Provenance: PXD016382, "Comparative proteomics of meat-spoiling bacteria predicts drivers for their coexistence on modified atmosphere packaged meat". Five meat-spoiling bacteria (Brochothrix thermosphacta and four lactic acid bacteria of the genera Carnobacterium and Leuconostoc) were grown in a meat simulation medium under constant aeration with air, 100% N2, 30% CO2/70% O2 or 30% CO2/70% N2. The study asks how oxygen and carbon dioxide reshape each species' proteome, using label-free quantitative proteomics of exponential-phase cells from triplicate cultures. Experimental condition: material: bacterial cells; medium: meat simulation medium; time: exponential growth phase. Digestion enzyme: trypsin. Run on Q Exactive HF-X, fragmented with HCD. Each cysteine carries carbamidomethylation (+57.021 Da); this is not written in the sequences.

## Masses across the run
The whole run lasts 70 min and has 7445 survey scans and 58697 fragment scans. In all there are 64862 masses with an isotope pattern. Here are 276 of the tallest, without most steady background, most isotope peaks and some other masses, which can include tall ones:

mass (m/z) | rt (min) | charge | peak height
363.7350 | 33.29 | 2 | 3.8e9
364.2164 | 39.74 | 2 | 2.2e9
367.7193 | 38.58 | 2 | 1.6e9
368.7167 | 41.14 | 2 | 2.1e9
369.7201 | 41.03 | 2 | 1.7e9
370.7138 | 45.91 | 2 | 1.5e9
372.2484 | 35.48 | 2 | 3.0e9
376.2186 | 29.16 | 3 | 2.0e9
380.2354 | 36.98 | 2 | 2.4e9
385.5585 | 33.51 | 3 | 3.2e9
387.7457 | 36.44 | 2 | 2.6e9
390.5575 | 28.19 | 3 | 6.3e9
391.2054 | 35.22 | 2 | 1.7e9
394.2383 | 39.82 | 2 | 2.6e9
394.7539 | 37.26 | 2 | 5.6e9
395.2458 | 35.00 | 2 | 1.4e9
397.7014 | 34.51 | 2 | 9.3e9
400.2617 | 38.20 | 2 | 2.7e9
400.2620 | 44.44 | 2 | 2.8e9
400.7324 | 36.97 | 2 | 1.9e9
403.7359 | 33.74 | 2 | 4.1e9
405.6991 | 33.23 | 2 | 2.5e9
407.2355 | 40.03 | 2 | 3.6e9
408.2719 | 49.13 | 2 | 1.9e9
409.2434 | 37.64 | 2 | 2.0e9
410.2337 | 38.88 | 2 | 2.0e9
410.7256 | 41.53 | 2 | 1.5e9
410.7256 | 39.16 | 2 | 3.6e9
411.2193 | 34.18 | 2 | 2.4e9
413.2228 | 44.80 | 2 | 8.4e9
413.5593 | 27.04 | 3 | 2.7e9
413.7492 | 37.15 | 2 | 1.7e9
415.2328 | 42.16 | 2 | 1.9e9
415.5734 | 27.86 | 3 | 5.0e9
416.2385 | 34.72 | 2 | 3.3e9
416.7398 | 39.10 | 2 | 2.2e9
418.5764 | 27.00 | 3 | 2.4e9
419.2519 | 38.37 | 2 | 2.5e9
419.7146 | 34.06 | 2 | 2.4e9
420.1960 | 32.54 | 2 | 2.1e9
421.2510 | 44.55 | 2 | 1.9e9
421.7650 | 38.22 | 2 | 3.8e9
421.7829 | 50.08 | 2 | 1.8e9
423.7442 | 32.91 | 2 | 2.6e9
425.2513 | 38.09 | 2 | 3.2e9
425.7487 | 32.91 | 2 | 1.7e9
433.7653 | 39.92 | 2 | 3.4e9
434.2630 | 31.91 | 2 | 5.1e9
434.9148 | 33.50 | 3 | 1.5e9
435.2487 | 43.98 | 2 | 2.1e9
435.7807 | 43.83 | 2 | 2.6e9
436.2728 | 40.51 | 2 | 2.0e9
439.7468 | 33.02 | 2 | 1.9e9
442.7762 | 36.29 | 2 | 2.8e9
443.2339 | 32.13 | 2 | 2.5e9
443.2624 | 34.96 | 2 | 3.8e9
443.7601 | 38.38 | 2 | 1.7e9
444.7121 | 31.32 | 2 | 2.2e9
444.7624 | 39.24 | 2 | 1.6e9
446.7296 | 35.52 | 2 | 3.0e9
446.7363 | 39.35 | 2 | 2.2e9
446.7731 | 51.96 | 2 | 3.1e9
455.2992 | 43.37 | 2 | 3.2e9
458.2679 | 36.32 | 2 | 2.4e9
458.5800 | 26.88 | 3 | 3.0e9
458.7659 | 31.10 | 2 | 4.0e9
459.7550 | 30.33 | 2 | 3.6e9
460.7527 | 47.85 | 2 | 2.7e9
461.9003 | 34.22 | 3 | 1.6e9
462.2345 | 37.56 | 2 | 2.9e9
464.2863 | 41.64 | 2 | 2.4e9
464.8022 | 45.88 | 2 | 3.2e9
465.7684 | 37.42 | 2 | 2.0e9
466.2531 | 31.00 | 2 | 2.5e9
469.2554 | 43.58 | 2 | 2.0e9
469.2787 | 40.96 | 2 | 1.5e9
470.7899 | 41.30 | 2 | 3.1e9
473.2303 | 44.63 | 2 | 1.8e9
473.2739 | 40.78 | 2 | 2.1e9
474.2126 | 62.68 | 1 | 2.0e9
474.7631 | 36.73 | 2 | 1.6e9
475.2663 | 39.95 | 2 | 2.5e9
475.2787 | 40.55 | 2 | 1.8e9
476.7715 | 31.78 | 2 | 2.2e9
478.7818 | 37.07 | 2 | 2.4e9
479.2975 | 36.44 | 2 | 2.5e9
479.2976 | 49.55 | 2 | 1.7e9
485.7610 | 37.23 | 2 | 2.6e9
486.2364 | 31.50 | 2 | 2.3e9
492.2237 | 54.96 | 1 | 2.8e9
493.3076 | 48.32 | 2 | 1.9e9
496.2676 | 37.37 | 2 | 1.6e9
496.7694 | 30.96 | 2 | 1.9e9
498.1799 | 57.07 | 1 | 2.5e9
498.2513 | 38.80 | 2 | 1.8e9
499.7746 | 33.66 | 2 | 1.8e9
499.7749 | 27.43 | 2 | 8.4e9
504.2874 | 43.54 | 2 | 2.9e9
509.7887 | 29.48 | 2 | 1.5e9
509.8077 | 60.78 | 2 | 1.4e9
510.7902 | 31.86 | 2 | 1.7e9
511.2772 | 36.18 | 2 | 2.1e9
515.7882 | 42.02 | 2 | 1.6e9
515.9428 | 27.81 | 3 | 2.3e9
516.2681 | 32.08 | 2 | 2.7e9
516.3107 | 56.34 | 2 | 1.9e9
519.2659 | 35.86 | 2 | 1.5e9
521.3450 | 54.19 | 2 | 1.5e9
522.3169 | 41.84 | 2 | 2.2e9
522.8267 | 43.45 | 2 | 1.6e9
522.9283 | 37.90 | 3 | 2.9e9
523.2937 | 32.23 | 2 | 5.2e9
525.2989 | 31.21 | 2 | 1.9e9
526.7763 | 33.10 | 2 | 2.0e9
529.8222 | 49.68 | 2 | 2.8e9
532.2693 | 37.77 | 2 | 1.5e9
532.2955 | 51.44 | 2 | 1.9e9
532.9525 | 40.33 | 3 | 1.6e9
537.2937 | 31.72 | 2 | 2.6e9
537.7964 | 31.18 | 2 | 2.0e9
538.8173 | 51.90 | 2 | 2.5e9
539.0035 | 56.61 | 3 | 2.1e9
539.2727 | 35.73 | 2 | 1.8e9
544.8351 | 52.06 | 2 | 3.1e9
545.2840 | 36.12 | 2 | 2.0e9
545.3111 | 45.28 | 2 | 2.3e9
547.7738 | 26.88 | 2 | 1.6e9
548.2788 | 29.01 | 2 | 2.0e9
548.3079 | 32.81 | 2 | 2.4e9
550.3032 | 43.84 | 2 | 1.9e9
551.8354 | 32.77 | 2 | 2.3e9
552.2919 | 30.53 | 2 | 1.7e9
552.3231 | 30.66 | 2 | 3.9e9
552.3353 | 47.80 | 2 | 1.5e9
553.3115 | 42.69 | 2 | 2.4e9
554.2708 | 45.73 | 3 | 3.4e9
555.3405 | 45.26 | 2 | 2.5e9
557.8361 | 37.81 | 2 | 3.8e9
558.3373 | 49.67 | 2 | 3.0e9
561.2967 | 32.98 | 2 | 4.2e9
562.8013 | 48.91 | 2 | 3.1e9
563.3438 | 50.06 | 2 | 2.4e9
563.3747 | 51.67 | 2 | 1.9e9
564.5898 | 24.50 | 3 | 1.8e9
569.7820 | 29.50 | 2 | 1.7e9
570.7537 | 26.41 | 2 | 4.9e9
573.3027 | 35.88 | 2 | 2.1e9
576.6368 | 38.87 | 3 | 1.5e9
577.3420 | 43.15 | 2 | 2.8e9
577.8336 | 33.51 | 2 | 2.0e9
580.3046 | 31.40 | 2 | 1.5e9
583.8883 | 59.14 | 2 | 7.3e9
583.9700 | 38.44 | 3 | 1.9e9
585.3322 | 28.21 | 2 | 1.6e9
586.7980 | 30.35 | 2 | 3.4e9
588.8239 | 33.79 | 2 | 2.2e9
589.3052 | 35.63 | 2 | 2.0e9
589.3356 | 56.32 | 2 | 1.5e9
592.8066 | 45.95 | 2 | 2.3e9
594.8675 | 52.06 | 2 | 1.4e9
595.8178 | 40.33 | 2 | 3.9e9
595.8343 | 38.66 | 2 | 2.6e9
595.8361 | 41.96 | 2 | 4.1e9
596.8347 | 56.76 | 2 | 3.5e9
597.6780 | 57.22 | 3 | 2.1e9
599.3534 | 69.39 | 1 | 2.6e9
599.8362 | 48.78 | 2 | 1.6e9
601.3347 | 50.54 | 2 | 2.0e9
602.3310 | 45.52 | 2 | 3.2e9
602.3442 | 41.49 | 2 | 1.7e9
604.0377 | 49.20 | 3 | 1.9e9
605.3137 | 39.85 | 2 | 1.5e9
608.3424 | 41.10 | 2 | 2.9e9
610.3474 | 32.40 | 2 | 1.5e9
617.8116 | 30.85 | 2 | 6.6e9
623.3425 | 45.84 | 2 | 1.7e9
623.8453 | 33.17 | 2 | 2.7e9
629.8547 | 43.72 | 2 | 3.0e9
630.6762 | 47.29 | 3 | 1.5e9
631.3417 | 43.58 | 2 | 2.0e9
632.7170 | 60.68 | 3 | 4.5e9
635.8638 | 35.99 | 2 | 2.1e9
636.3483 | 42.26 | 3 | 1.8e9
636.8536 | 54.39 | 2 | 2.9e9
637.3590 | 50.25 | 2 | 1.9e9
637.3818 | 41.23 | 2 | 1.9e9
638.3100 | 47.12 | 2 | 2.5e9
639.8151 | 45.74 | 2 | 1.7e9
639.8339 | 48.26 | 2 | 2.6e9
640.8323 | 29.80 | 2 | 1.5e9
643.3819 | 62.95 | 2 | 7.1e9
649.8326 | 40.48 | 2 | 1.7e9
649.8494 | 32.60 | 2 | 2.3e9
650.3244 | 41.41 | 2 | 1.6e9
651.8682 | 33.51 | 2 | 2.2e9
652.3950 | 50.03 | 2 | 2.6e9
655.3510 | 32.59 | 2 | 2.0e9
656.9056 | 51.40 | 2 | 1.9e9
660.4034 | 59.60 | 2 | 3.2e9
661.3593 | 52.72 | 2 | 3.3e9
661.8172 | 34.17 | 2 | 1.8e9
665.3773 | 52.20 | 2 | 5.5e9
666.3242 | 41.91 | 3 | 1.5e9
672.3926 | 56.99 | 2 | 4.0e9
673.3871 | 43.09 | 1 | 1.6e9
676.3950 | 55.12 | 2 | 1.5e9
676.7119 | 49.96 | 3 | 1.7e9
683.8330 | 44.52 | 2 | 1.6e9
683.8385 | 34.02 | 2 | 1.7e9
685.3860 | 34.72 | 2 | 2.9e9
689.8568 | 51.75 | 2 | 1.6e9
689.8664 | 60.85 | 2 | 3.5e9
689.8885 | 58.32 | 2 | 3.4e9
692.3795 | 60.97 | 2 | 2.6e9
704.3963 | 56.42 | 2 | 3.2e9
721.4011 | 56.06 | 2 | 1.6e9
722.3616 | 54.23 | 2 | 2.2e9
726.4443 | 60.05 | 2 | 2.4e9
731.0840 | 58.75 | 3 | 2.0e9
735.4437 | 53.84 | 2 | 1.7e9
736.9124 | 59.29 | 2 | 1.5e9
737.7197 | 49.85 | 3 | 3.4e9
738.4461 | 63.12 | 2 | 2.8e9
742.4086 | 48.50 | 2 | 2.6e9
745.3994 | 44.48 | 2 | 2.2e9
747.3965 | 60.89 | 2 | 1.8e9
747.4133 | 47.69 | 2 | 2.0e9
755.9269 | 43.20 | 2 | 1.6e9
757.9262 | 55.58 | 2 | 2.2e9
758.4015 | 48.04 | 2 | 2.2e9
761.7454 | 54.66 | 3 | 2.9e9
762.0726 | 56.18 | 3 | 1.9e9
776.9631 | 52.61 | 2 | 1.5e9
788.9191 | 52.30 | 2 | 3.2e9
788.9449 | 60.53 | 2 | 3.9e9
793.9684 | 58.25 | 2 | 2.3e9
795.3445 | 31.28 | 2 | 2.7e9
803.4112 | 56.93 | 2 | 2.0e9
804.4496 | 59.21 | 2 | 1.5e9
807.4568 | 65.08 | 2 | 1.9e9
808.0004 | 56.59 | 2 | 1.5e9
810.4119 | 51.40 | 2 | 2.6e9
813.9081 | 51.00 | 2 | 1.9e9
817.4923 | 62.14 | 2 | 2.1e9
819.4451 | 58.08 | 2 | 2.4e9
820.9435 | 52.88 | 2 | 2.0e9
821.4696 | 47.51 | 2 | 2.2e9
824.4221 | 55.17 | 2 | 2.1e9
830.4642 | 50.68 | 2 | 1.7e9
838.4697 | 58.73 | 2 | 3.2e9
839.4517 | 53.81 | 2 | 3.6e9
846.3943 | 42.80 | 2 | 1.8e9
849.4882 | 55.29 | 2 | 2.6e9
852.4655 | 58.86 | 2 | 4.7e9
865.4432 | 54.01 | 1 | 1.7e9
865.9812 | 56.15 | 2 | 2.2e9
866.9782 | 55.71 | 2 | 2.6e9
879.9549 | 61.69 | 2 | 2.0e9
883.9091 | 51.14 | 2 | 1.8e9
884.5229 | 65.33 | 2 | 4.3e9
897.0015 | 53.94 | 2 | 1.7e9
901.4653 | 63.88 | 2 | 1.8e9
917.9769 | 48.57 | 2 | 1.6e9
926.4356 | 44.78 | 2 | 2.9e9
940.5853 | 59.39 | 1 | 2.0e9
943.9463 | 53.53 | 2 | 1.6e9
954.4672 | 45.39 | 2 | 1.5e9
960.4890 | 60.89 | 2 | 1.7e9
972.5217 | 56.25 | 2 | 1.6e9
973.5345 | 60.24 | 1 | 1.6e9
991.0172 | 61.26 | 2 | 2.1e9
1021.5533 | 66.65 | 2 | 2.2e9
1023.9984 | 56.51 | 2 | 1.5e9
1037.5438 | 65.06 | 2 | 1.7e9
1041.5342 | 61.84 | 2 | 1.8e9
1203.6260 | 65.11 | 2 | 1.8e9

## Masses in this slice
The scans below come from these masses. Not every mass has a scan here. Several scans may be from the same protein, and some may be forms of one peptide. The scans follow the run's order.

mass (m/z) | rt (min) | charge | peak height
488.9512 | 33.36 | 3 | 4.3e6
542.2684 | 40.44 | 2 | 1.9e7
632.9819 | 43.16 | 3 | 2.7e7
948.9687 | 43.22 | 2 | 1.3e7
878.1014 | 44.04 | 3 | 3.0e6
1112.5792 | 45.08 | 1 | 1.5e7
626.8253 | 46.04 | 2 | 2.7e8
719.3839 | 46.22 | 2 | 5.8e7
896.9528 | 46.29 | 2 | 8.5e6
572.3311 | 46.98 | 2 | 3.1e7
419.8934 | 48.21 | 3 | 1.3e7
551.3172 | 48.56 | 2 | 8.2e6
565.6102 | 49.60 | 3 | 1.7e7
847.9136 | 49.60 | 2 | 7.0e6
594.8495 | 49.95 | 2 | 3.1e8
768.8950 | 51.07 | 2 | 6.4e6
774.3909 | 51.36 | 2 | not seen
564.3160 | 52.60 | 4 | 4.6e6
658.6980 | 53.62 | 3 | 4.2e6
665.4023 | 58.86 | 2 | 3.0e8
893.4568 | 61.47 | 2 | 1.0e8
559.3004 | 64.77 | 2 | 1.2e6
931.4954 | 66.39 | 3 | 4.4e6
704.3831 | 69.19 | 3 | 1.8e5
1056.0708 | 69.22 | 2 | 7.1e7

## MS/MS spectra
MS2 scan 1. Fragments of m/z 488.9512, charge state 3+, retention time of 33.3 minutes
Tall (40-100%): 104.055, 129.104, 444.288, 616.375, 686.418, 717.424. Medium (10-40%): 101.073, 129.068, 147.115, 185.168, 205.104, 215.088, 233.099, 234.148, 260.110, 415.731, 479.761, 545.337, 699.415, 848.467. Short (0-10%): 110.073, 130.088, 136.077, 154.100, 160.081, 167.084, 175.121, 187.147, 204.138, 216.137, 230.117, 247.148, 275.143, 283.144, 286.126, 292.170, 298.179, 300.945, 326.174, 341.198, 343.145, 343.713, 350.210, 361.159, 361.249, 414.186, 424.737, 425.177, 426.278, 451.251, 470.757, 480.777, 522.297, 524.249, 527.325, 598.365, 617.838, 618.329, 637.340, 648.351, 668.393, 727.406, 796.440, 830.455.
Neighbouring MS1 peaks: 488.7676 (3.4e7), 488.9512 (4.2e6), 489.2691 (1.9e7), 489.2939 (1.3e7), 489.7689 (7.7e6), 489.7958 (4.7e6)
Possible peptides:
#1 VIQELQGHAQTIK 60%
#2 none of these 40%
From: Siphovirus Gp157 family protein (CNY62_02580, A0A291BW84), if the peptide is right
Marked peaks:
147.12  y1+
361.25  y3+
130.09  y1-NH3+
617.84  y11-H2O++
618.33  y11-NH3++
479.76  b9-H2O++
185.17  a2+
110.07  imm(H)

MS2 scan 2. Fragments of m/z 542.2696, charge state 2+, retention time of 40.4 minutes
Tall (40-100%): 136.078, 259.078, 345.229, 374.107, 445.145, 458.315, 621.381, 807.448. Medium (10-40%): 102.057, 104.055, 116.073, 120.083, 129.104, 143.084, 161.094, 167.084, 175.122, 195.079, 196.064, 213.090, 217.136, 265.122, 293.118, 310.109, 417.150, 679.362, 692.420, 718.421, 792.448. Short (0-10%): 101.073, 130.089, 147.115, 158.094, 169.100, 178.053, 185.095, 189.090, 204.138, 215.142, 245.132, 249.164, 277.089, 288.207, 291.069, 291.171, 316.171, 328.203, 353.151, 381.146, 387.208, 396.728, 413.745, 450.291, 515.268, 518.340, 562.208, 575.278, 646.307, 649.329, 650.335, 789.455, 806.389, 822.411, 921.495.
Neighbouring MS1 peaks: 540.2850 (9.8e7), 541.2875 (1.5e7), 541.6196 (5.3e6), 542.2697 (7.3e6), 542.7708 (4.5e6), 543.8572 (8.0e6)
Possible peptides:
#1 EM[+15.9949]DAYIGLR 99%
From: Aminopeptidase (BTBSAS_200005, A0A1D2L015)
Marked peaks:
175.12  y1+
288.21  y2+
345.23  y3+
458.32  y4+
621.38  y5+
692.42  y6+
807.45  y7+
277.09  b2+
158.09  y1-NH3+
328.20  y3-NH3+
213.09  b2-CH4SO+
259.08  b2-H2O+
374.11  b3-H2O+
445.15  b4-H2O+
102.06  a1+
104.06  imm(M)
136.08  imm(Y)

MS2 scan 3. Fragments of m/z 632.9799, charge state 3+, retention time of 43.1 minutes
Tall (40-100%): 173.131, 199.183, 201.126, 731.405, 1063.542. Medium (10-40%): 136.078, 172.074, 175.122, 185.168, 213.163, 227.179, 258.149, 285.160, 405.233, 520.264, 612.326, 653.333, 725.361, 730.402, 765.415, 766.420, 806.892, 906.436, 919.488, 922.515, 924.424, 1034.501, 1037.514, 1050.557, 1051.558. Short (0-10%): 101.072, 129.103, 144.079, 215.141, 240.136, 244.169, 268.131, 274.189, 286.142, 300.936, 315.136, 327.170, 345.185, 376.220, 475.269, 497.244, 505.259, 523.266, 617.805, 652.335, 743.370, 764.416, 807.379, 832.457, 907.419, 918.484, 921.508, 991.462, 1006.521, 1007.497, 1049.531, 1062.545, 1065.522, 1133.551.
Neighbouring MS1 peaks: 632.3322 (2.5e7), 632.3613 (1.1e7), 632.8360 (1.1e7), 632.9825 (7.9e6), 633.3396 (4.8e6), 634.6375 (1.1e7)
Possible peptides:
#1 NGIYSQTVQYMHSNVR 99%
From: Aminopeptidase (BTBSAS_200005, A0A1D2L015)
Marked peaks:
175.12  y1+
274.19  y2+
475.27  y4+
612.33  y5+
743.37  y6+
906.44  y7+
1034.50  y8+
1133.55  y9+
617.81  y10++
725.36  y12++
806.89  y13++
172.07  b2+
285.16  b3+
268.13  b3-NH3+
144.08  a2+
101.07  imm(Q)
136.08  imm(Y)

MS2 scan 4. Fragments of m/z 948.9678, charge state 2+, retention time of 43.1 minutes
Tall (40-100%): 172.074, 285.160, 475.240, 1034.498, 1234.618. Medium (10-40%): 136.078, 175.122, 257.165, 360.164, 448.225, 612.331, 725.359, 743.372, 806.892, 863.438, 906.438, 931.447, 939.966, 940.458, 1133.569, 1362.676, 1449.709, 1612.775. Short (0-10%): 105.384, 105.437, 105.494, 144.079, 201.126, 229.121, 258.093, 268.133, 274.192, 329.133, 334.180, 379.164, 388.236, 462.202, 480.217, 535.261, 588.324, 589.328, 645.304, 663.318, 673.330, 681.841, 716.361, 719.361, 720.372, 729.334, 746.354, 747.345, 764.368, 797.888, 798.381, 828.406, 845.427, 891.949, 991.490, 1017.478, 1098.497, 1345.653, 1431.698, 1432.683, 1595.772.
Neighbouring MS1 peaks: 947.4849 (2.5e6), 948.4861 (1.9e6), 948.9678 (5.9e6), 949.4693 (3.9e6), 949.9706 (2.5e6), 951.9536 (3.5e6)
The same neutral mass as scan 3, in a different charge state and at about the same time. The peaks in common include that scan's y2+, y5+, y6+, y7+, y8+, y9+, y12++ and y13++.
Possible peptides:
#1 NGIYSQTVQYMHSNVR 99%
From: Aminopeptidase (BTBSAS_200005, A0A1D2L015)
Marked peaks:
175.12  y1+
274.19  y2+
388.24  y3+
612.33  y5+
743.37  y6+
906.44  y7+
1034.50  y8+
1133.57  y9+
1234.62  y10+
1362.68  y11+
681.84  y11++
1449.71  y12+
725.36  y12++
1612.78  y13+
806.89  y13++
891.95  y15++
172.07  b2+
285.16  b3+
448.23  b4+
535.26  b5+
663.32  b6+
764.37  b7+
863.44  b8+
991.49  b9+
1017.48  y8-NH3+
1345.65  y11-NH3+
673.33  y11-NH3++
1431.70  y12-H2O+
1432.68  y12-NH3+
716.36  y12-H2O++
797.89  y13-H2O++
798.38  y13-NH3++
268.13  b3-NH3+
645.30  b6-H2O+
746.35  b7-H2O+
747.35  b7-NH3+
845.43  b8-H2O+
144.08  a2+
257.17  a3+
939.97  p-H2O++
940.46  p-NH3++
201.13  internal TV
334.18  internal GIY
379.16  internal YSQ
480.22  internal YSQT
136.08  imm(Y)

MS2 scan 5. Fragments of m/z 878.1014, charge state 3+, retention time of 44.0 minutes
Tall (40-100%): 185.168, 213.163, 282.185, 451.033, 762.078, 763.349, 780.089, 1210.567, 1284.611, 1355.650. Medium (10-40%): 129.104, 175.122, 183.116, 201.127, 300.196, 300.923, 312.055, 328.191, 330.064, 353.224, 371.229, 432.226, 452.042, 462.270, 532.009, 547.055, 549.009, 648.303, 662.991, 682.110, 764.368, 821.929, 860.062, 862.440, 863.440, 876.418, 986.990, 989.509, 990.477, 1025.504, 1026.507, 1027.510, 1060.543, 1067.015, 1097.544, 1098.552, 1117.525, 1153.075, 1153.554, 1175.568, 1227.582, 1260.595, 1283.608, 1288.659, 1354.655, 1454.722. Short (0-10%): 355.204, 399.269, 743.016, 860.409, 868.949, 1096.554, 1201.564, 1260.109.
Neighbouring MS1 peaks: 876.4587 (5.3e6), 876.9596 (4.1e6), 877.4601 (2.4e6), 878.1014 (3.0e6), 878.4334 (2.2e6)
Possible peptides:
#1 IVDATCSNEPEKLN[+0.9840]AILDTDEGAR 99%
From: Aminopeptidase (BTBSAS_200005, A0A1D2L015)
Marked peaks:
175.12  y1+
432.23  y4+
648.30  y6+
876.42  y8+
989.51  y9+
1060.54  y10+
1175.57  y11+
1288.66  y12+
821.93  y15++
986.99  y18++
1067.02  y19++
1117.53  y20++
1210.57  y22++
1260.11  y23++
213.16  b2+
328.19  b3+
1201.56  y22-H2O++
185.17  a2+
300.20  a3+
355.20  internal PEK

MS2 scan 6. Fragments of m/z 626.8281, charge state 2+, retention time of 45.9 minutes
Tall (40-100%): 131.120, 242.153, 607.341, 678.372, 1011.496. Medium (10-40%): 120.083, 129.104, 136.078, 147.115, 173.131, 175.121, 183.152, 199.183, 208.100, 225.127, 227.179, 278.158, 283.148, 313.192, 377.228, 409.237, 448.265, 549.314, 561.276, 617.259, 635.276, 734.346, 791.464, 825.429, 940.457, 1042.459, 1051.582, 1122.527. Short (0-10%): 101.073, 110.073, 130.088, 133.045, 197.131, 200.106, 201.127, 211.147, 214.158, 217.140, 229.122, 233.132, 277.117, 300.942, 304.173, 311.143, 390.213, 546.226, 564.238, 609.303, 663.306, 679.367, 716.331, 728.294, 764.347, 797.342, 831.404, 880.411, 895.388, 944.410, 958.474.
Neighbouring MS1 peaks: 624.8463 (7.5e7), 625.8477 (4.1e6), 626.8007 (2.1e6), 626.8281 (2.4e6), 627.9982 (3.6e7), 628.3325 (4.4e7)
Possible peptides:
#1 LQADFETAVMK 99%
From: Aminopeptidase (BTBSAS_200005, A0A1D2L015)
Marked peaks:
147.12  y1+
278.16  y2+
377.23  y3+
448.27  y4+
549.31  y5+
825.43  y7+
940.46  y8+
1011.50  y9+
242.15  b2+
313.19  b3+
129.10  y1-H2O+
130.09  y1-NH3+
1122.53  y10-NH3+
561.28  y10-H2O++
225.13  b2-NH3+
958.47  b9-NH3+
214.16  a2+
200.11  internal QA
101.07  imm(Q)
120.08  imm(F)

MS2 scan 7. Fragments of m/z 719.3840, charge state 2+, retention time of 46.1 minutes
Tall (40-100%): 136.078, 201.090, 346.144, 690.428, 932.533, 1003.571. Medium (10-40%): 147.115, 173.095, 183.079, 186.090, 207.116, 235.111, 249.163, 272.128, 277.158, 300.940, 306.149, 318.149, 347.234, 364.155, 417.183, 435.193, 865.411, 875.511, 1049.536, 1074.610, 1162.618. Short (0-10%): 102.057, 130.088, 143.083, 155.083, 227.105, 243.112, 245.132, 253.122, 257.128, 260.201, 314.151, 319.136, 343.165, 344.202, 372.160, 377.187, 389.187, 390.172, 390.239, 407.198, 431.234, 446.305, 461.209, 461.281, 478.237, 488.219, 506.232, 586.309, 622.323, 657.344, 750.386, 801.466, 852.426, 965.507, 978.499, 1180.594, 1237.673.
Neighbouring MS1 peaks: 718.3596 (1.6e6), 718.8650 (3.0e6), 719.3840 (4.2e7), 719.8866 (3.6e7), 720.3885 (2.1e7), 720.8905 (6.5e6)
Possible peptides:
#1 EAYAAGGQPFVSLK 99%
From: Aminopeptidase (BTBSAS_200005, A0A1D2L015)
Marked peaks:
147.12  y1+
260.20  y2+
347.23  y3+
446.31  y4+
690.43  y6+
875.51  y8+
932.53  y9+
1003.57  y10+
1074.61  y11+
1237.67  y12+
201.09  b2+
364.16  b3+
435.19  b4+
506.23  b5+
130.09  y1-NH3+
801.47  y7-NH3+
183.08  b2-H2O+
346.14  b3-H2O+
417.18  b4-H2O+
488.22  b5-H2O+
102.06  a1+
173.10  a2+
407.20  a4+
478.24  a5+
143.08  internal AA
186.09  internal GQ
207.12  internal AY-CO
235.11  internal AY
243.11  internal GGQ
245.13  internal PF
257.13  internal AAGG
306.15  internal AYA
314.15  internal AGGQ
344.20  internal PFV
377.19  internal AYAA
431.23  internal PFVS
136.08  imm(Y)

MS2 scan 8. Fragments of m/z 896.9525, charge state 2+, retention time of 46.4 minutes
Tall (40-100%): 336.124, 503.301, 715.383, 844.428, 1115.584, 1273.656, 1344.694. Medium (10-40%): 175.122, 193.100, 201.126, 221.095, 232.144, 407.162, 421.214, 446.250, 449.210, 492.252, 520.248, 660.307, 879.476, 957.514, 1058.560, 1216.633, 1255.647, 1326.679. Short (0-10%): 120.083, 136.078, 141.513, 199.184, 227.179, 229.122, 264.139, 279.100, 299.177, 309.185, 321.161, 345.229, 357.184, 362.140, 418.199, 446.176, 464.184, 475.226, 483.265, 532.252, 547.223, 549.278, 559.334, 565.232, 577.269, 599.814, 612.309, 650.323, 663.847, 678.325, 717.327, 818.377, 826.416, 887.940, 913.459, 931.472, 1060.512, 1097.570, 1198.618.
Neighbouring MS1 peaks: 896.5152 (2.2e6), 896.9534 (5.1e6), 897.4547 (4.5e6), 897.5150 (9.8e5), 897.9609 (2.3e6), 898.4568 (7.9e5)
Possible peptides:
#1 GYDIAGTGTIEPDGTIGR 99%
From: endopeptidase La (BTBSAS_30090, A0A1D2LHV6)
Marked peaks:
175.12  y1+
232.14  y2+
345.23  y3+
503.30  y5+
715.38  y7+
844.43  y8+
957.51  y9+
1058.56  y10+
1115.58  y11+
1216.63  y12+
1273.66  y13+
1344.69  y14+
221.10  b2+
336.12  b3+
449.21  b4+
520.25  b5+
577.27  b6+
678.33  b7+
826.42  y8-H2O+
1097.57  y11-H2O+
1198.62  y12-H2O+
599.81  y12-H2O++
1255.65  y13-H2O+
1326.68  y14-H2O+
663.85  y14-H2O++
660.31  b7-H2O+
717.33  b8-H2O+
818.38  b9-H2O+
931.47  b10-H2O+
1060.51  b11-H2O+
193.10  a2+
421.21  a4+
492.25  a5+
549.28  a6+
650.32  a7+
887.94  p-H2O++
201.13  internal DI-CO
229.12  internal DI
279.10  internal YD
357.18  internal DIAG
136.08  imm(Y)

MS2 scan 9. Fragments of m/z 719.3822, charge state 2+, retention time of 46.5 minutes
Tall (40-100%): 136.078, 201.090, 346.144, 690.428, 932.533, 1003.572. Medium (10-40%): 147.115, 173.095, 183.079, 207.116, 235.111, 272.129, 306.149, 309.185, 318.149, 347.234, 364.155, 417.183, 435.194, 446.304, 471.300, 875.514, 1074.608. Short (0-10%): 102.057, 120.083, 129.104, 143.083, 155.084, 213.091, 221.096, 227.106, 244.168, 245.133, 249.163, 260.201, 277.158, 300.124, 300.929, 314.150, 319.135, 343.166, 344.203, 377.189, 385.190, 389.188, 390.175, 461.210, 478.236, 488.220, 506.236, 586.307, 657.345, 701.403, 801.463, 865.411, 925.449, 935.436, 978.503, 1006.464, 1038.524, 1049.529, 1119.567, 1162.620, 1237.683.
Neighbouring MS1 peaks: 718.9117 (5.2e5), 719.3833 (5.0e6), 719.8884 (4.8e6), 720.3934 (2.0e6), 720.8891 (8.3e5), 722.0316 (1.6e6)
The same precursor as scan 7 and at about the same time. The peaks in common include that scan's y3+, y4+, y6+, y8+, y9+, y10+, y11+ and y12+.
Possible peptides:
#1 EAYAAGGQPFVSLK 99%
From: Aminopeptidase (BTBSAS_200005, A0A1D2L015)
Marked peaks:
147.12  y1+
260.20  y2+
347.23  y3+
446.30  y4+
690.43  y6+
875.51  y8+
932.53  y9+
1003.57  y10+
1074.61  y11+
1237.68  y12+
201.09  b2+
364.16  b3+
435.19  b4+
506.24  b5+
129.10  y1-H2O+
801.46  y7-NH3+
183.08  b2-H2O+
346.14  b3-H2O+
417.18  b4-H2O+
488.22  b5-H2O+
102.06  a1+
173.10  a2+
478.24  a5+
143.08  internal AA
207.12  internal AY-CO
235.11  internal AY
245.13  internal PF
306.15  internal AYA
314.15  internal AGGQ
344.20  internal PFV
377.19  internal AYAA
120.08  imm(F)
136.08  imm(Y)

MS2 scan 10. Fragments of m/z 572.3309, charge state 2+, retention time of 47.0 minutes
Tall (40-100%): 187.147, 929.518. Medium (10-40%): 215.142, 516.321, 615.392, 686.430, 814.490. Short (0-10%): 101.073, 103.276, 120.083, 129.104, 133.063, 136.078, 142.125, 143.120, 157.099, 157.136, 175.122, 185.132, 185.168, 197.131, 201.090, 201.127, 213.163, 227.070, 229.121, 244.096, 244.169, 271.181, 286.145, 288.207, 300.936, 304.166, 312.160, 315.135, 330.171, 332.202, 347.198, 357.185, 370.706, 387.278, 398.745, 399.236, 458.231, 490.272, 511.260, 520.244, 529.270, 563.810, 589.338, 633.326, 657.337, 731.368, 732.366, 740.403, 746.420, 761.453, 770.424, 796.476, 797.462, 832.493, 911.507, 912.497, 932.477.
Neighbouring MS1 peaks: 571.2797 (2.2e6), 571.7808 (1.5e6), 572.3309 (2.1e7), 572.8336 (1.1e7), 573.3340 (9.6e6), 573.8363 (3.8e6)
Possible peptides:
#1 TLDQAVEVLR 99%
From: endopeptidase La (BTBSAS_30090, A0A1D2LHV6)
Marked peaks:
175.12  y1+
288.21  y2+
387.28  y3+
516.32  y4+
615.39  y5+
686.43  y6+
814.49  y7+
929.52  y8+
215.14  b2+
330.17  b3+
458.23  b4+
529.27  b5+
271.18  y2-NH3+
796.48  y7-H2O+
797.46  y7-NH3+
398.75  y7-H2O++
399.24  y7-NH3++
911.51  y8-H2O+
912.50  y8-NH3+
197.13  b2-H2O+
312.16  b3-H2O+
511.26  b5-H2O+
187.15  a2+
185.17  internal VL-CO
201.13  internal LD-CO
213.16  internal VL
229.12  internal LD
244.10  internal DQ
315.14  internal DQA
357.19  internal LDQ
101.07  imm(Q)
Probably mixed in: GVEIILTDER (2+, m/z 572.82): b2+ 157.10, b3+ 286.15, y2+ 304.17, y4+ 520.24, y5+ 633.33, y6+ 746.42

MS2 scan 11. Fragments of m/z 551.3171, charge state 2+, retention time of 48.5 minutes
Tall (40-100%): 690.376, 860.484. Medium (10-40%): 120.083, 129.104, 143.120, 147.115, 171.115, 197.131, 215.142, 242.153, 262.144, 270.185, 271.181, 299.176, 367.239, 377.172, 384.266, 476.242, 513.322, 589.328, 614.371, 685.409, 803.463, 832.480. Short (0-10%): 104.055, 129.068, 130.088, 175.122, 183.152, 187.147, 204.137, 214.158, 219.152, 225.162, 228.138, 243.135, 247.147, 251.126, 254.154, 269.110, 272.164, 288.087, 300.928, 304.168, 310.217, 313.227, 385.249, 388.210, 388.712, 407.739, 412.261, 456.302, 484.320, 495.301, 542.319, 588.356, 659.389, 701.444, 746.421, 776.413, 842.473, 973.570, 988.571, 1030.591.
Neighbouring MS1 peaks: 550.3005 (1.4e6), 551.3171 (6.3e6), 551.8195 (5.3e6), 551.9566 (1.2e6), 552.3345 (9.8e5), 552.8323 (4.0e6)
Possible peptides:
#1 AGIGITLVDDK 99%
From: endopeptidase La (BTBSAS_30090, A0A1D2LHV6)
Marked peaks:
147.12  y1+
262.14  y2+
377.17  y3+
476.24  y4+
589.33  y5+
690.38  y6+
803.46  y7+
860.48  y8+
973.57  y9+
1030.59  y10+
129.07  b2+
242.15  b3+
299.18  b4+
412.26  b5+
129.10  y1-H2O+
130.09  y1-NH3+
842.47  y8-H2O+
495.30  b6-H2O+
214.16  a3+
271.18  a4+
384.27  a5+
542.32  p-H2O++
187.15  internal IT-CO
197.13  internal IT-H2O
215.14  internal IT
228.14  internal GIG
254.15  internal GIT-H2O
272.16  internal GIT
385.25  internal IGIT
Probably mixed in: LGVFATGPAIR (2+, m/z 551.33): b2+ 171.12, y1+ 175.12, b3+ 270.19, y4+ 456.30, y5+ 513.32, y6+ 614.37, y7+ 685.41, y8+ 832.48, y10+ 988.57

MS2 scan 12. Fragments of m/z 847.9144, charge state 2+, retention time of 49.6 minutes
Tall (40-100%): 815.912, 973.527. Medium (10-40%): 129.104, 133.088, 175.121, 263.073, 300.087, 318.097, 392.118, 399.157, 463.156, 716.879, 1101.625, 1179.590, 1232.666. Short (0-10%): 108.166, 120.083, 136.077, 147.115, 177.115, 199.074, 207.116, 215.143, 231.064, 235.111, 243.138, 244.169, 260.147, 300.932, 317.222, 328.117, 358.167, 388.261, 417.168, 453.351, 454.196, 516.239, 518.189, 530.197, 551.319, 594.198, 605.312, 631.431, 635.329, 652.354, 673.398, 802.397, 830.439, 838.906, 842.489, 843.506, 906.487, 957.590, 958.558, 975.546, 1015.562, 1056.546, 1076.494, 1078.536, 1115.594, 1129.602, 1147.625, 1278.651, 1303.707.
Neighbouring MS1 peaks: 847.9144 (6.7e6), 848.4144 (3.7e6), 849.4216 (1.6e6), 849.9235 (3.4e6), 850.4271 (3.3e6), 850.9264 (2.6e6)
Possible peptides:
#1 M[+15.9949]DEAMKPLQSLMER 99%
From: Aminopeptidase (BTBSAS_200005, A0A1D2L015)
Marked peaks:
175.12  y1+
635.33  y5+
973.53  y8+
1101.63  y9+
551.32  y9++
1232.67  y10+
1303.71  y11+
652.35  y11++
716.88  y12++
263.07  b2+
392.12  b3+
463.16  b4+
594.20  b5+
199.07  b2-CH4SO+
328.12  b3-CH4SO+
399.16  b4-CH4SO+
530.20  b5-CH4SO+
815.91  p-CH4SO++
838.91  p-H2O++

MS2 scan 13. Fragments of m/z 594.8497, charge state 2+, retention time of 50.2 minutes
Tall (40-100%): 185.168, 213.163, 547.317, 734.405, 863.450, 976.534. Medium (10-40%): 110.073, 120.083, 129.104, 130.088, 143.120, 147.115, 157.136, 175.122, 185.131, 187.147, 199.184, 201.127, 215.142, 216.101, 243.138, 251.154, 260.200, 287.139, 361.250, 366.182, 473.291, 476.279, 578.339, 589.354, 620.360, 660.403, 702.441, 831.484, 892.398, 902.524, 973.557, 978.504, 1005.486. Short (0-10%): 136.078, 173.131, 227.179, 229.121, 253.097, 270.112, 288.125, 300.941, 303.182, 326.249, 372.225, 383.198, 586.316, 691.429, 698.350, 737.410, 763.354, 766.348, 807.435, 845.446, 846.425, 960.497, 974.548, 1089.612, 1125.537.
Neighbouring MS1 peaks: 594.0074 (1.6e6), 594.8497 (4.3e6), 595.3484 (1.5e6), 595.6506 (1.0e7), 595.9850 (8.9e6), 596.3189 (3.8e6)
Possible peptides:
#1 VLIENFGIQR 99%
From: Aminopeptidase (BTBSAS_200005, A0A1D2L015)
Marked peaks:
175.12  y1+
303.18  y2+
473.29  y4+
620.36  y5+
734.41  y6+
863.45  y7+
976.53  y8+
1089.61  y9+
213.16  b2+
326.25  b3+
845.45  y7-H2O+
846.43  y7-NH3+
185.17  a2+
199.18  internal LI-CO
215.14  internal IE-CO
227.18  internal LI
243.14  internal IE
120.08  imm(F)

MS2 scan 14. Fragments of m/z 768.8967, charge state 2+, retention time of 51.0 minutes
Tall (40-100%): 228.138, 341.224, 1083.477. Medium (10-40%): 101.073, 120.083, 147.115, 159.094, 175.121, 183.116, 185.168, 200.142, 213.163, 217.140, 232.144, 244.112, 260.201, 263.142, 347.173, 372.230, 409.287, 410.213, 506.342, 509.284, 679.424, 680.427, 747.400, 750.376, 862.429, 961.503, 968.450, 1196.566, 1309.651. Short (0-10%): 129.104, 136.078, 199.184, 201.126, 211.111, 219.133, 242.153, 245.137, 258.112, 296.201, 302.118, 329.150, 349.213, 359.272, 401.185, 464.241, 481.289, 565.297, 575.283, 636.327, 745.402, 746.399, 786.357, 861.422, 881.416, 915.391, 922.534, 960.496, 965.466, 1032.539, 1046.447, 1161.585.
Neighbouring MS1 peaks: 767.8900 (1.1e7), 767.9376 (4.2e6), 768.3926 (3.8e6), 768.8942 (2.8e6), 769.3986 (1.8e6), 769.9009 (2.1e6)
Possible peptides:
#1 LNLLDSMNATDTTK 99%
From: Siphovirus Gp157 family protein (CNY62_02580, A0A291BW84)
Marked peaks:
147.12  y1+
349.21  y3+
464.24  y4+
565.30  y5+
636.33  y6+
750.38  y7+
881.42  y8+
968.45  y9+
1083.48  y10+
1196.57  y11+
1309.65  y12+
228.14  b2+
341.22  b3+
129.10  y1-H2O+
211.11  b2-NH3+
200.14  a2+

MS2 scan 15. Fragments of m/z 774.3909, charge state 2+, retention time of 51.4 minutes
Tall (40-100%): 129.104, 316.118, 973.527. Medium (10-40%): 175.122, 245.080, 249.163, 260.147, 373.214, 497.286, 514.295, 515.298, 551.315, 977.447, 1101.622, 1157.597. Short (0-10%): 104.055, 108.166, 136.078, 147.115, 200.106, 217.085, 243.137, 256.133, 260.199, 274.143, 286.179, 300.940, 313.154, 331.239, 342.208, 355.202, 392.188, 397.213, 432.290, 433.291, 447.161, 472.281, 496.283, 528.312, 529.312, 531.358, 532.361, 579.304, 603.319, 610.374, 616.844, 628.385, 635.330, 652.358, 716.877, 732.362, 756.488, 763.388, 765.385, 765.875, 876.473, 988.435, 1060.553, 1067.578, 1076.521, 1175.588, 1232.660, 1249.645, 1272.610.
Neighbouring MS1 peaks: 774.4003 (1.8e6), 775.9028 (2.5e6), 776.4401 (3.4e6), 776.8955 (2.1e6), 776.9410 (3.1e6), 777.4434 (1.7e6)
Against scan 12, this peptide measures about 147.05 Da lighter. The peaks in common include scan 12's y1+, y5+, y8+, y9+, y9++, y10+, y11++ and y12++. Moved by the same mass: that scan's b5+ to 447.16 (b4+ here).
Possible peptides:
#1 DEAMKPLQSLMER 99%
From: Aminopeptidase (BTBSAS_200005, A0A1D2L015)
Marked peaks:
175.12  y1+
635.33  y5+
763.39  y6+
876.47  y7+
973.53  y8+
1101.62  y9+
551.32  y9++
1232.66  y10+
652.36  y11++
716.88  y12++
245.08  b2+
316.12  b3+
447.16  b4+
217.09  a2+
765.39  p-H2O++
765.88  p-NH3++
260.15  internal MK
104.06  imm(M)

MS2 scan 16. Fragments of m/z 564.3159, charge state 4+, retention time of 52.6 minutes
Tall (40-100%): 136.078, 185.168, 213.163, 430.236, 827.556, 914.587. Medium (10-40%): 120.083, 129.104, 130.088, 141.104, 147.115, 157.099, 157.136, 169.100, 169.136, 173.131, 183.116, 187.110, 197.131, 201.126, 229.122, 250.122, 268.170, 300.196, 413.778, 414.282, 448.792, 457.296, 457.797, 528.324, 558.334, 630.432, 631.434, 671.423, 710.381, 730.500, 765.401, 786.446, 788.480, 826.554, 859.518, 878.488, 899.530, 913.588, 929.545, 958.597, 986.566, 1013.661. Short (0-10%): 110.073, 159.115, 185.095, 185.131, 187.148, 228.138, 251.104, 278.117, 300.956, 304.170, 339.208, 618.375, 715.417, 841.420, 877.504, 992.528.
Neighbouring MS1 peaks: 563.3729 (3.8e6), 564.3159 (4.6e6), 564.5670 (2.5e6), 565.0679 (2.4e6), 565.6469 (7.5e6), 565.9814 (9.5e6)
Possible peptides:
#1 LDTLAHNLINYSIDLKPGEK 90%
From: Aminopeptidase (BTBSAS_200005, A0A1D2L015)
Marked peaks:
147.12  y1+
430.24  y4+
558.33  y5+
671.42  y6+
786.45  y7+
899.53  y8+
986.57  y9+
229.12  b2+
765.40  b7+
878.49  b8+
129.10  y1-H2O+
130.09  y1-NH3+
201.13  a2+
110.07  imm(H)
136.08  imm(Y)
Probably mixed in: IVSPVTGVLIK (2+, m/z 563.37): b2+ 213.16, b3+ 300.20, y6+ 630.43, y8+ 826.55, y9+ 913.59

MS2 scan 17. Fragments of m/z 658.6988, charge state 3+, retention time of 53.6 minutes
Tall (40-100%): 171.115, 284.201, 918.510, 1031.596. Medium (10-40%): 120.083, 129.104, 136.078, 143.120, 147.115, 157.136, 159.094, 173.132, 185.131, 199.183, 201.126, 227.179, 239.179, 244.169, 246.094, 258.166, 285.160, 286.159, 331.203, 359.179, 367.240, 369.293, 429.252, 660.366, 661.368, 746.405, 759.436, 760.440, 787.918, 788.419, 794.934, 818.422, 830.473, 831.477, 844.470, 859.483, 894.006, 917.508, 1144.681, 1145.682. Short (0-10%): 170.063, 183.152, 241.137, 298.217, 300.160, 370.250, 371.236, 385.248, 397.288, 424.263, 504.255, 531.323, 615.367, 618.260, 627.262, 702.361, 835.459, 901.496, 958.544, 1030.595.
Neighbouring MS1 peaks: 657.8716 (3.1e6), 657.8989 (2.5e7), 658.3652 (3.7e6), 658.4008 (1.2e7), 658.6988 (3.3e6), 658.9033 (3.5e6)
Possible peptides:
#1 WVVLRYPNQAMAQLAGR with an M+1 precursor 80%
#2 none of these 20%
From: Aminopeptidase (BTBSAS_200005, A0A1D2L015), if the peptide is right
Marked peaks:
615.37  y6+
746.41  y7+
794.93  y14++
844.47  y15++
894.01  y16++
286.16  b2+
258.17  a2+
136.08  imm(Y)
159.09  imm(W)

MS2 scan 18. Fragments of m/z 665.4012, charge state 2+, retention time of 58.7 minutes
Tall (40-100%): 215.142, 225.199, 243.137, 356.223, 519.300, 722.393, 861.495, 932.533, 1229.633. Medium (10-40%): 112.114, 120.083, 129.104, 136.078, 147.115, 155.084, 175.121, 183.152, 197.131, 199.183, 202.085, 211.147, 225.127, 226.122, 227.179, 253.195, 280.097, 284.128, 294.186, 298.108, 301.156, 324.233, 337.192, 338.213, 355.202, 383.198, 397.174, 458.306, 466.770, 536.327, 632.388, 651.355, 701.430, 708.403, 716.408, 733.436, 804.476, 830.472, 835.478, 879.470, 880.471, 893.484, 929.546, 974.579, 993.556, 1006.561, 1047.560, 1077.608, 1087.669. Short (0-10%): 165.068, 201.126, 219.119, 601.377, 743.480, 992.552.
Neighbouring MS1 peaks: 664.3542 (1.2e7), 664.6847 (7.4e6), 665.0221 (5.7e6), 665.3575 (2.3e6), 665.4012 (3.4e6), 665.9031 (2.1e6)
Possible peptides:
#1 ELLLGATLPQFK 99%
From: Aminopeptidase (BTBSAS_200005, A0A1D2L015)
Marked peaks:
147.12  y1+
294.19  y2+
519.30  y4+
632.39  y5+
733.44  y6+
804.48  y7+
861.50  y8+
974.58  y9+
1087.67  y10+
243.14  b2+
356.22  b3+
129.10  y1-H2O+
716.41  y6-NH3+
225.13  b2-H2O+
338.21  b3-H2O+
215.14  a2+
120.08  imm(F)

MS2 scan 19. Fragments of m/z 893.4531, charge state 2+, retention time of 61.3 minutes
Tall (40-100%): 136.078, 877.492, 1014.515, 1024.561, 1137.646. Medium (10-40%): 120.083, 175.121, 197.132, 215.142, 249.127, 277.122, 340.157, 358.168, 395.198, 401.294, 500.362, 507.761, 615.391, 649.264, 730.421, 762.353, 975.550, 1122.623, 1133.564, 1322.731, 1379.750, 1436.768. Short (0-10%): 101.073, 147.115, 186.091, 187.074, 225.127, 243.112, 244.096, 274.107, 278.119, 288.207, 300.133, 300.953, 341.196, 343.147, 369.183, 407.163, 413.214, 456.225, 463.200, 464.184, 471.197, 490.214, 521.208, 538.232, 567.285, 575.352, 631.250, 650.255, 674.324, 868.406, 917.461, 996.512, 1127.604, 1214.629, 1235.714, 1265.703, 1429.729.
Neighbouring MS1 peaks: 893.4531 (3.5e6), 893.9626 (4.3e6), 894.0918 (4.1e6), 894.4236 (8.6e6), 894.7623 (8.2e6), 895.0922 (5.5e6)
Possible peptides:
#1 ADYGGGQIFFDDVLIR 99%
From: Aminopeptidase (BTBSAS_200005, A0A1D2L015)
Marked peaks:
175.12  y1+
288.21  y2+
401.29  y3+
500.36  y4+
615.39  y5+
730.42  y6+
877.49  y7+
1024.56  y8+
1137.65  y9+
1265.70  y10+
1322.73  y11+
1379.75  y12+
1436.77  y13+
187.07  b2+
407.16  b4+
464.18  b5+
521.21  b6+
649.26  b7+
762.35  b8+
631.25  b7-H2O+
186.09  internal GQ
243.11  internal GGQ
278.12  internal YGG
300.13  internal GGGQ
101.07  imm(Q)
120.08  imm(F)
136.08  imm(Y)

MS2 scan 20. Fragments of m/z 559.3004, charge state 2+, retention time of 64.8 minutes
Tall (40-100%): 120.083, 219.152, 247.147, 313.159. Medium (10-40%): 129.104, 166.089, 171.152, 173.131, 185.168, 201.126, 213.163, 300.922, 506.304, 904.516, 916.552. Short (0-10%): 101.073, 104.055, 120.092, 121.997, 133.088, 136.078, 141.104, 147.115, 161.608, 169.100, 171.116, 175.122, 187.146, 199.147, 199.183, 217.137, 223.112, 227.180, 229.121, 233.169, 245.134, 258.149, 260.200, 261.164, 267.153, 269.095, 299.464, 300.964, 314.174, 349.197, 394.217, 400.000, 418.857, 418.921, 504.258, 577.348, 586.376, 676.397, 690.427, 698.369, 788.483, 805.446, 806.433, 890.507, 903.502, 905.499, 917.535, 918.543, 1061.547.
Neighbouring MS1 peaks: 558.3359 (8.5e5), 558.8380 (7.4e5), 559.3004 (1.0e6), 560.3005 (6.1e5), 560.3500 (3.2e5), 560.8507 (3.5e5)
Possible peptides: unknown

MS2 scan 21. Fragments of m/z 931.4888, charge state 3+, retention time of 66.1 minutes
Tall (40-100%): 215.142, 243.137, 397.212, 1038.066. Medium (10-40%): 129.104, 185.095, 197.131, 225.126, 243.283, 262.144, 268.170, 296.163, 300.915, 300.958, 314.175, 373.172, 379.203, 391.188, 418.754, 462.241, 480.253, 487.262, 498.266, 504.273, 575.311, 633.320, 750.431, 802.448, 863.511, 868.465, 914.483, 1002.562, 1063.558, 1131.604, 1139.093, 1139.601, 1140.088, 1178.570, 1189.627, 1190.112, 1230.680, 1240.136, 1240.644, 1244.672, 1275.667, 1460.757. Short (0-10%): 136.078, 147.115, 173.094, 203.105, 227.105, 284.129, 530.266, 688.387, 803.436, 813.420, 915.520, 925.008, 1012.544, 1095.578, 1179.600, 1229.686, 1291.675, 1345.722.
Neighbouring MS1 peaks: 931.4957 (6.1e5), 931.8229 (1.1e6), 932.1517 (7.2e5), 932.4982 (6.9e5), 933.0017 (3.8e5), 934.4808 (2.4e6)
Possible peptides:
#1 ELATTSDPEIFKDTLESLNLAIEDK 99%
From: Siphovirus Gp157 family protein (CNY62_02580, A0A291BW84)
Marked peaks:
147.12  y1+
262.14  y2+
391.19  y3+
504.27  y4+
575.31  y5+
688.39  y6+
802.45  y7+
915.52  y8+
1002.56  y9+
1131.60  y10+
1244.67  y11+
1345.72  y12+
1460.76  y13+
868.47  y15++
925.01  y16++
1038.07  y18++
1095.58  y19++
1139.09  y20++
1189.63  y21++
1240.14  y22++
1275.67  y23++
243.14  b2+
314.18  b3+
129.10  y1-H2O+
373.17  y3-H2O+
225.13  b2-H2O+
296.16  b3-H2O+
397.21  b4-H2O+
498.27  b5-H2O+
215.14  a2+
173.09  internal AT
185.10  internal TT-H2O
203.11  internal TT
227.11  internal PE
487.26  internal PEIF
1139.60  y20++ isotope
1240.64  y22++ isotope

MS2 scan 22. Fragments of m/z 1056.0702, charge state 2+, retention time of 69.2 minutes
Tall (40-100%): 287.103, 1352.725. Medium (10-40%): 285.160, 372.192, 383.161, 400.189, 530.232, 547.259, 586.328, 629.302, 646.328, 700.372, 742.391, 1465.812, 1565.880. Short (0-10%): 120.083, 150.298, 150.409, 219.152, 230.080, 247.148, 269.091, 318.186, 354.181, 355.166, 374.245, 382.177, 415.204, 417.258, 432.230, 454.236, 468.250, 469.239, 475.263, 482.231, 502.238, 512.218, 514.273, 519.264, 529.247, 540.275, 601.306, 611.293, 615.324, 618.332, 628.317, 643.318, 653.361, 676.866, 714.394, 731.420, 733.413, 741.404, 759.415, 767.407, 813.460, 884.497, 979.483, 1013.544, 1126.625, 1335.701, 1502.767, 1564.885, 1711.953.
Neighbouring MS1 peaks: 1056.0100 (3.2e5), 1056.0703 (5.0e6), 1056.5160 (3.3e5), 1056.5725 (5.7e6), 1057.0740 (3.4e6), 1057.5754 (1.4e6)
Possible peptides:
#1 DNGLFVLPELEALNPDNLK 98%
From: Aminopeptidase (BTBSAS_200005, A0A1D2L015)
Marked peaks:
374.25  y3+
586.33  y5+
700.37  y6+
813.46  y7+
884.50  y8+
1013.54  y9+
1126.63  y10+
1352.73  y12+
676.87  y12++
1465.81  y13+
733.41  y13++
1564.89  y14+
1711.95  y15+
230.08  b2+
287.10  b3+
400.19  b4+
547.26  b5+
646.33  b6+
759.42  b7+
1335.70  y12-NH3+
269.09  b3-H2O+
382.18  b4-H2O+
383.16  b4-NH3+
529.25  b5-H2O+
530.23  b5-NH3+
628.32  b6-H2O+
629.30  b6-NH3+
741.40  b7-H2O+
742.39  b7-NH3+
372.19  a4+
519.26  a5+
618.33  a6+
731.42  a7+
219.15  internal FV-CO
247.15  internal FV
285.16  internal NGL
318.19  internal GLF
417.26  internal GLFV
432.23  internal NGLF
469.24  internal PELE
540.28  internal PELEA
653.36  internal PELEAL
120.08  imm(F)
1565.88  y14+ isotope

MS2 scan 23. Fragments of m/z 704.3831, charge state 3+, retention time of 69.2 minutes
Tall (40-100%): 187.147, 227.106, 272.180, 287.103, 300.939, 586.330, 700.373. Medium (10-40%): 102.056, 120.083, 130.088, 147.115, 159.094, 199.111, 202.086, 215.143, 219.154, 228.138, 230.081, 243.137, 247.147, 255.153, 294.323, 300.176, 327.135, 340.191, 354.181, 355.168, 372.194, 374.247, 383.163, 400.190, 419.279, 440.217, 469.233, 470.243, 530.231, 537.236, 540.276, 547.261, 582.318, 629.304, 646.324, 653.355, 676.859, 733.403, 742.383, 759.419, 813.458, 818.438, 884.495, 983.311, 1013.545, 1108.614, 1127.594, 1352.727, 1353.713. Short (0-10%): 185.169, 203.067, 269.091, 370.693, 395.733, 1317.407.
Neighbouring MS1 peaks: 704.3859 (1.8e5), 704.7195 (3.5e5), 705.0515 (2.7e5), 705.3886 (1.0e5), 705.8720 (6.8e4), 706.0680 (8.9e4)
Same neutral mass as scan 22, at another charge and at about the same time. The peaks in common include scan 22's y5+, y6+, y7+, y8+, y9+, y12+, y12++ and y13++.
Possible peptides:
#1 DNGLFVLPELEALNPDNLK 99%
From: Aminopeptidase (BTBSAS_200005, A0A1D2L015)
Marked peaks:
147.12  y1+
374.25  y3+
586.33  y5+
700.37  y6+
813.46  y7+
884.50  y8+
1013.55  y9+
1352.73  y12+
676.86  y12++
733.40  y13++
230.08  b2+
287.10  b3+
400.19  b4+
547.26  b5+
646.32  b6+
759.42  b7+
130.09  y1-NH3+
1108.61  y10-H2O+
269.09  b3-H2O+
383.16  b4-NH3+
530.23  b5-NH3+
629.30  b6-NH3+
742.38  b7-NH3+
202.09  a2+
372.19  a4+
199.11  internal PE-CO
215.14  internal EL-CO
219.15  internal FV-CO
227.11  internal PE
228.14  internal LN
243.14  internal EL
247.15  internal FV
327.14  internal NPD
340.19  internal LPE
440.22  internal LNPD
469.23  internal PELE
540.28  internal PELEA
102.06  imm(E)
120.08  imm(F)

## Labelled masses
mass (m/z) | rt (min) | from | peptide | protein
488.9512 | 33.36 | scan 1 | VIQELQGHAQTIK (uncertain) | Siphovirus Gp157 family protein (A0A291BW84), if the peptide is right
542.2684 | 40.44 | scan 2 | EM[+15.9949]DAYIGLR | Aminopeptidase (A0A1D2L015)
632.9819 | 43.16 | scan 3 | NGIYSQTVQYMHSNVR | Aminopeptidase (A0A1D2L015)
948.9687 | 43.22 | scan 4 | NGIYSQTVQYMHSNVR | Aminopeptidase (A0A1D2L015)
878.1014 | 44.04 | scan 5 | IVDATCSNEPEKLN[+0.9840]AILDTDEGAR | Aminopeptidase (A0A1D2L015)
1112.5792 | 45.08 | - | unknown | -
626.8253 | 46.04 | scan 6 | LQADFETAVMK | Aminopeptidase (A0A1D2L015)
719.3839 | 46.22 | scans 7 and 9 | EAYAAGGQPFVSLK | Aminopeptidase (A0A1D2L015)
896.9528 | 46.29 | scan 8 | GYDIAGTGTIEPDGTIGR | endopeptidase La (A0A1D2LHV6)
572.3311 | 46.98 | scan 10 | TLDQAVEVLR | endopeptidase La (A0A1D2LHV6)
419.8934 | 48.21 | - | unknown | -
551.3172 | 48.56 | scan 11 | AGIGITLVDDK | endopeptidase La (A0A1D2LHV6)
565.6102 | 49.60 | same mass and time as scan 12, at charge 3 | M[+15.9949]DEAMKPLQSLMER | Aminopeptidase (A0A1D2L015)
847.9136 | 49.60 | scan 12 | M[+15.9949]DEAMKPLQSLMER | Aminopeptidase (A0A1D2L015)
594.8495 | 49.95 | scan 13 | VLIENFGIQR | Aminopeptidase (A0A1D2L015)
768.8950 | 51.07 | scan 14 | LNLLDSMNATDTTK | Siphovirus Gp157 family protein (A0A291BW84)
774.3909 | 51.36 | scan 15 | DEAMKPLQSLMER | Aminopeptidase (A0A1D2L015)
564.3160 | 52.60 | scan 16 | LDTLAHNLINYSIDLKPGEK | Aminopeptidase (A0A1D2L015)
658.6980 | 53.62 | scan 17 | WVVLRYPNQAMAQLAGR with an M+1 precursor (uncertain) | Aminopeptidase (A0A1D2L015), if the peptide is right
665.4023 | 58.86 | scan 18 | ELLLGATLPQFK | Aminopeptidase (A0A1D2L015)
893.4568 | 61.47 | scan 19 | ADYGGGQIFFDDVLIR | Aminopeptidase (A0A1D2L015)
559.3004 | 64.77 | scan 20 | unknown | -
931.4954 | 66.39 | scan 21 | ELATTSDPEIFKDTLESLNLAIEDK | Siphovirus Gp157 family protein (A0A291BW84)
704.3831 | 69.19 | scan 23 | DNGLFVLPELEALNPDNLK | Aminopeptidase (A0A1D2L015)
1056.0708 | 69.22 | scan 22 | DNGLFVLPELEALNPDNLK | Aminopeptidase (A0A1D2L015)

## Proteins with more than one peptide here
- Scans 2, 3, 4, 5, 6, 7, 9, 12, 13, 15, 16, 18, 19, 22 and 23: 12 peptides of Aminopeptidase (BTBSAS_200005, A0A1D2L015). These scans cover residues 6-35, 44-57, 64-95, 111-126, 168-181, 255-278 and 337-371 of its 371 residues. Scan 17 may belong here too.
- Scans 8, 10 and 11: 3 peptides of endopeptidase La (BTBSAS_30090, A0A1D2LHV6). These scans cover residues 207-217, 257-274 and 336-345 of its 352 residues.
- Scans 14 and 21: 2 peptides of Siphovirus Gp157 family protein (CNY62_02580, A0A291BW84). These scans cover residues 16-40 and 81-94 of its 159 residues. Scan 1 may belong here too.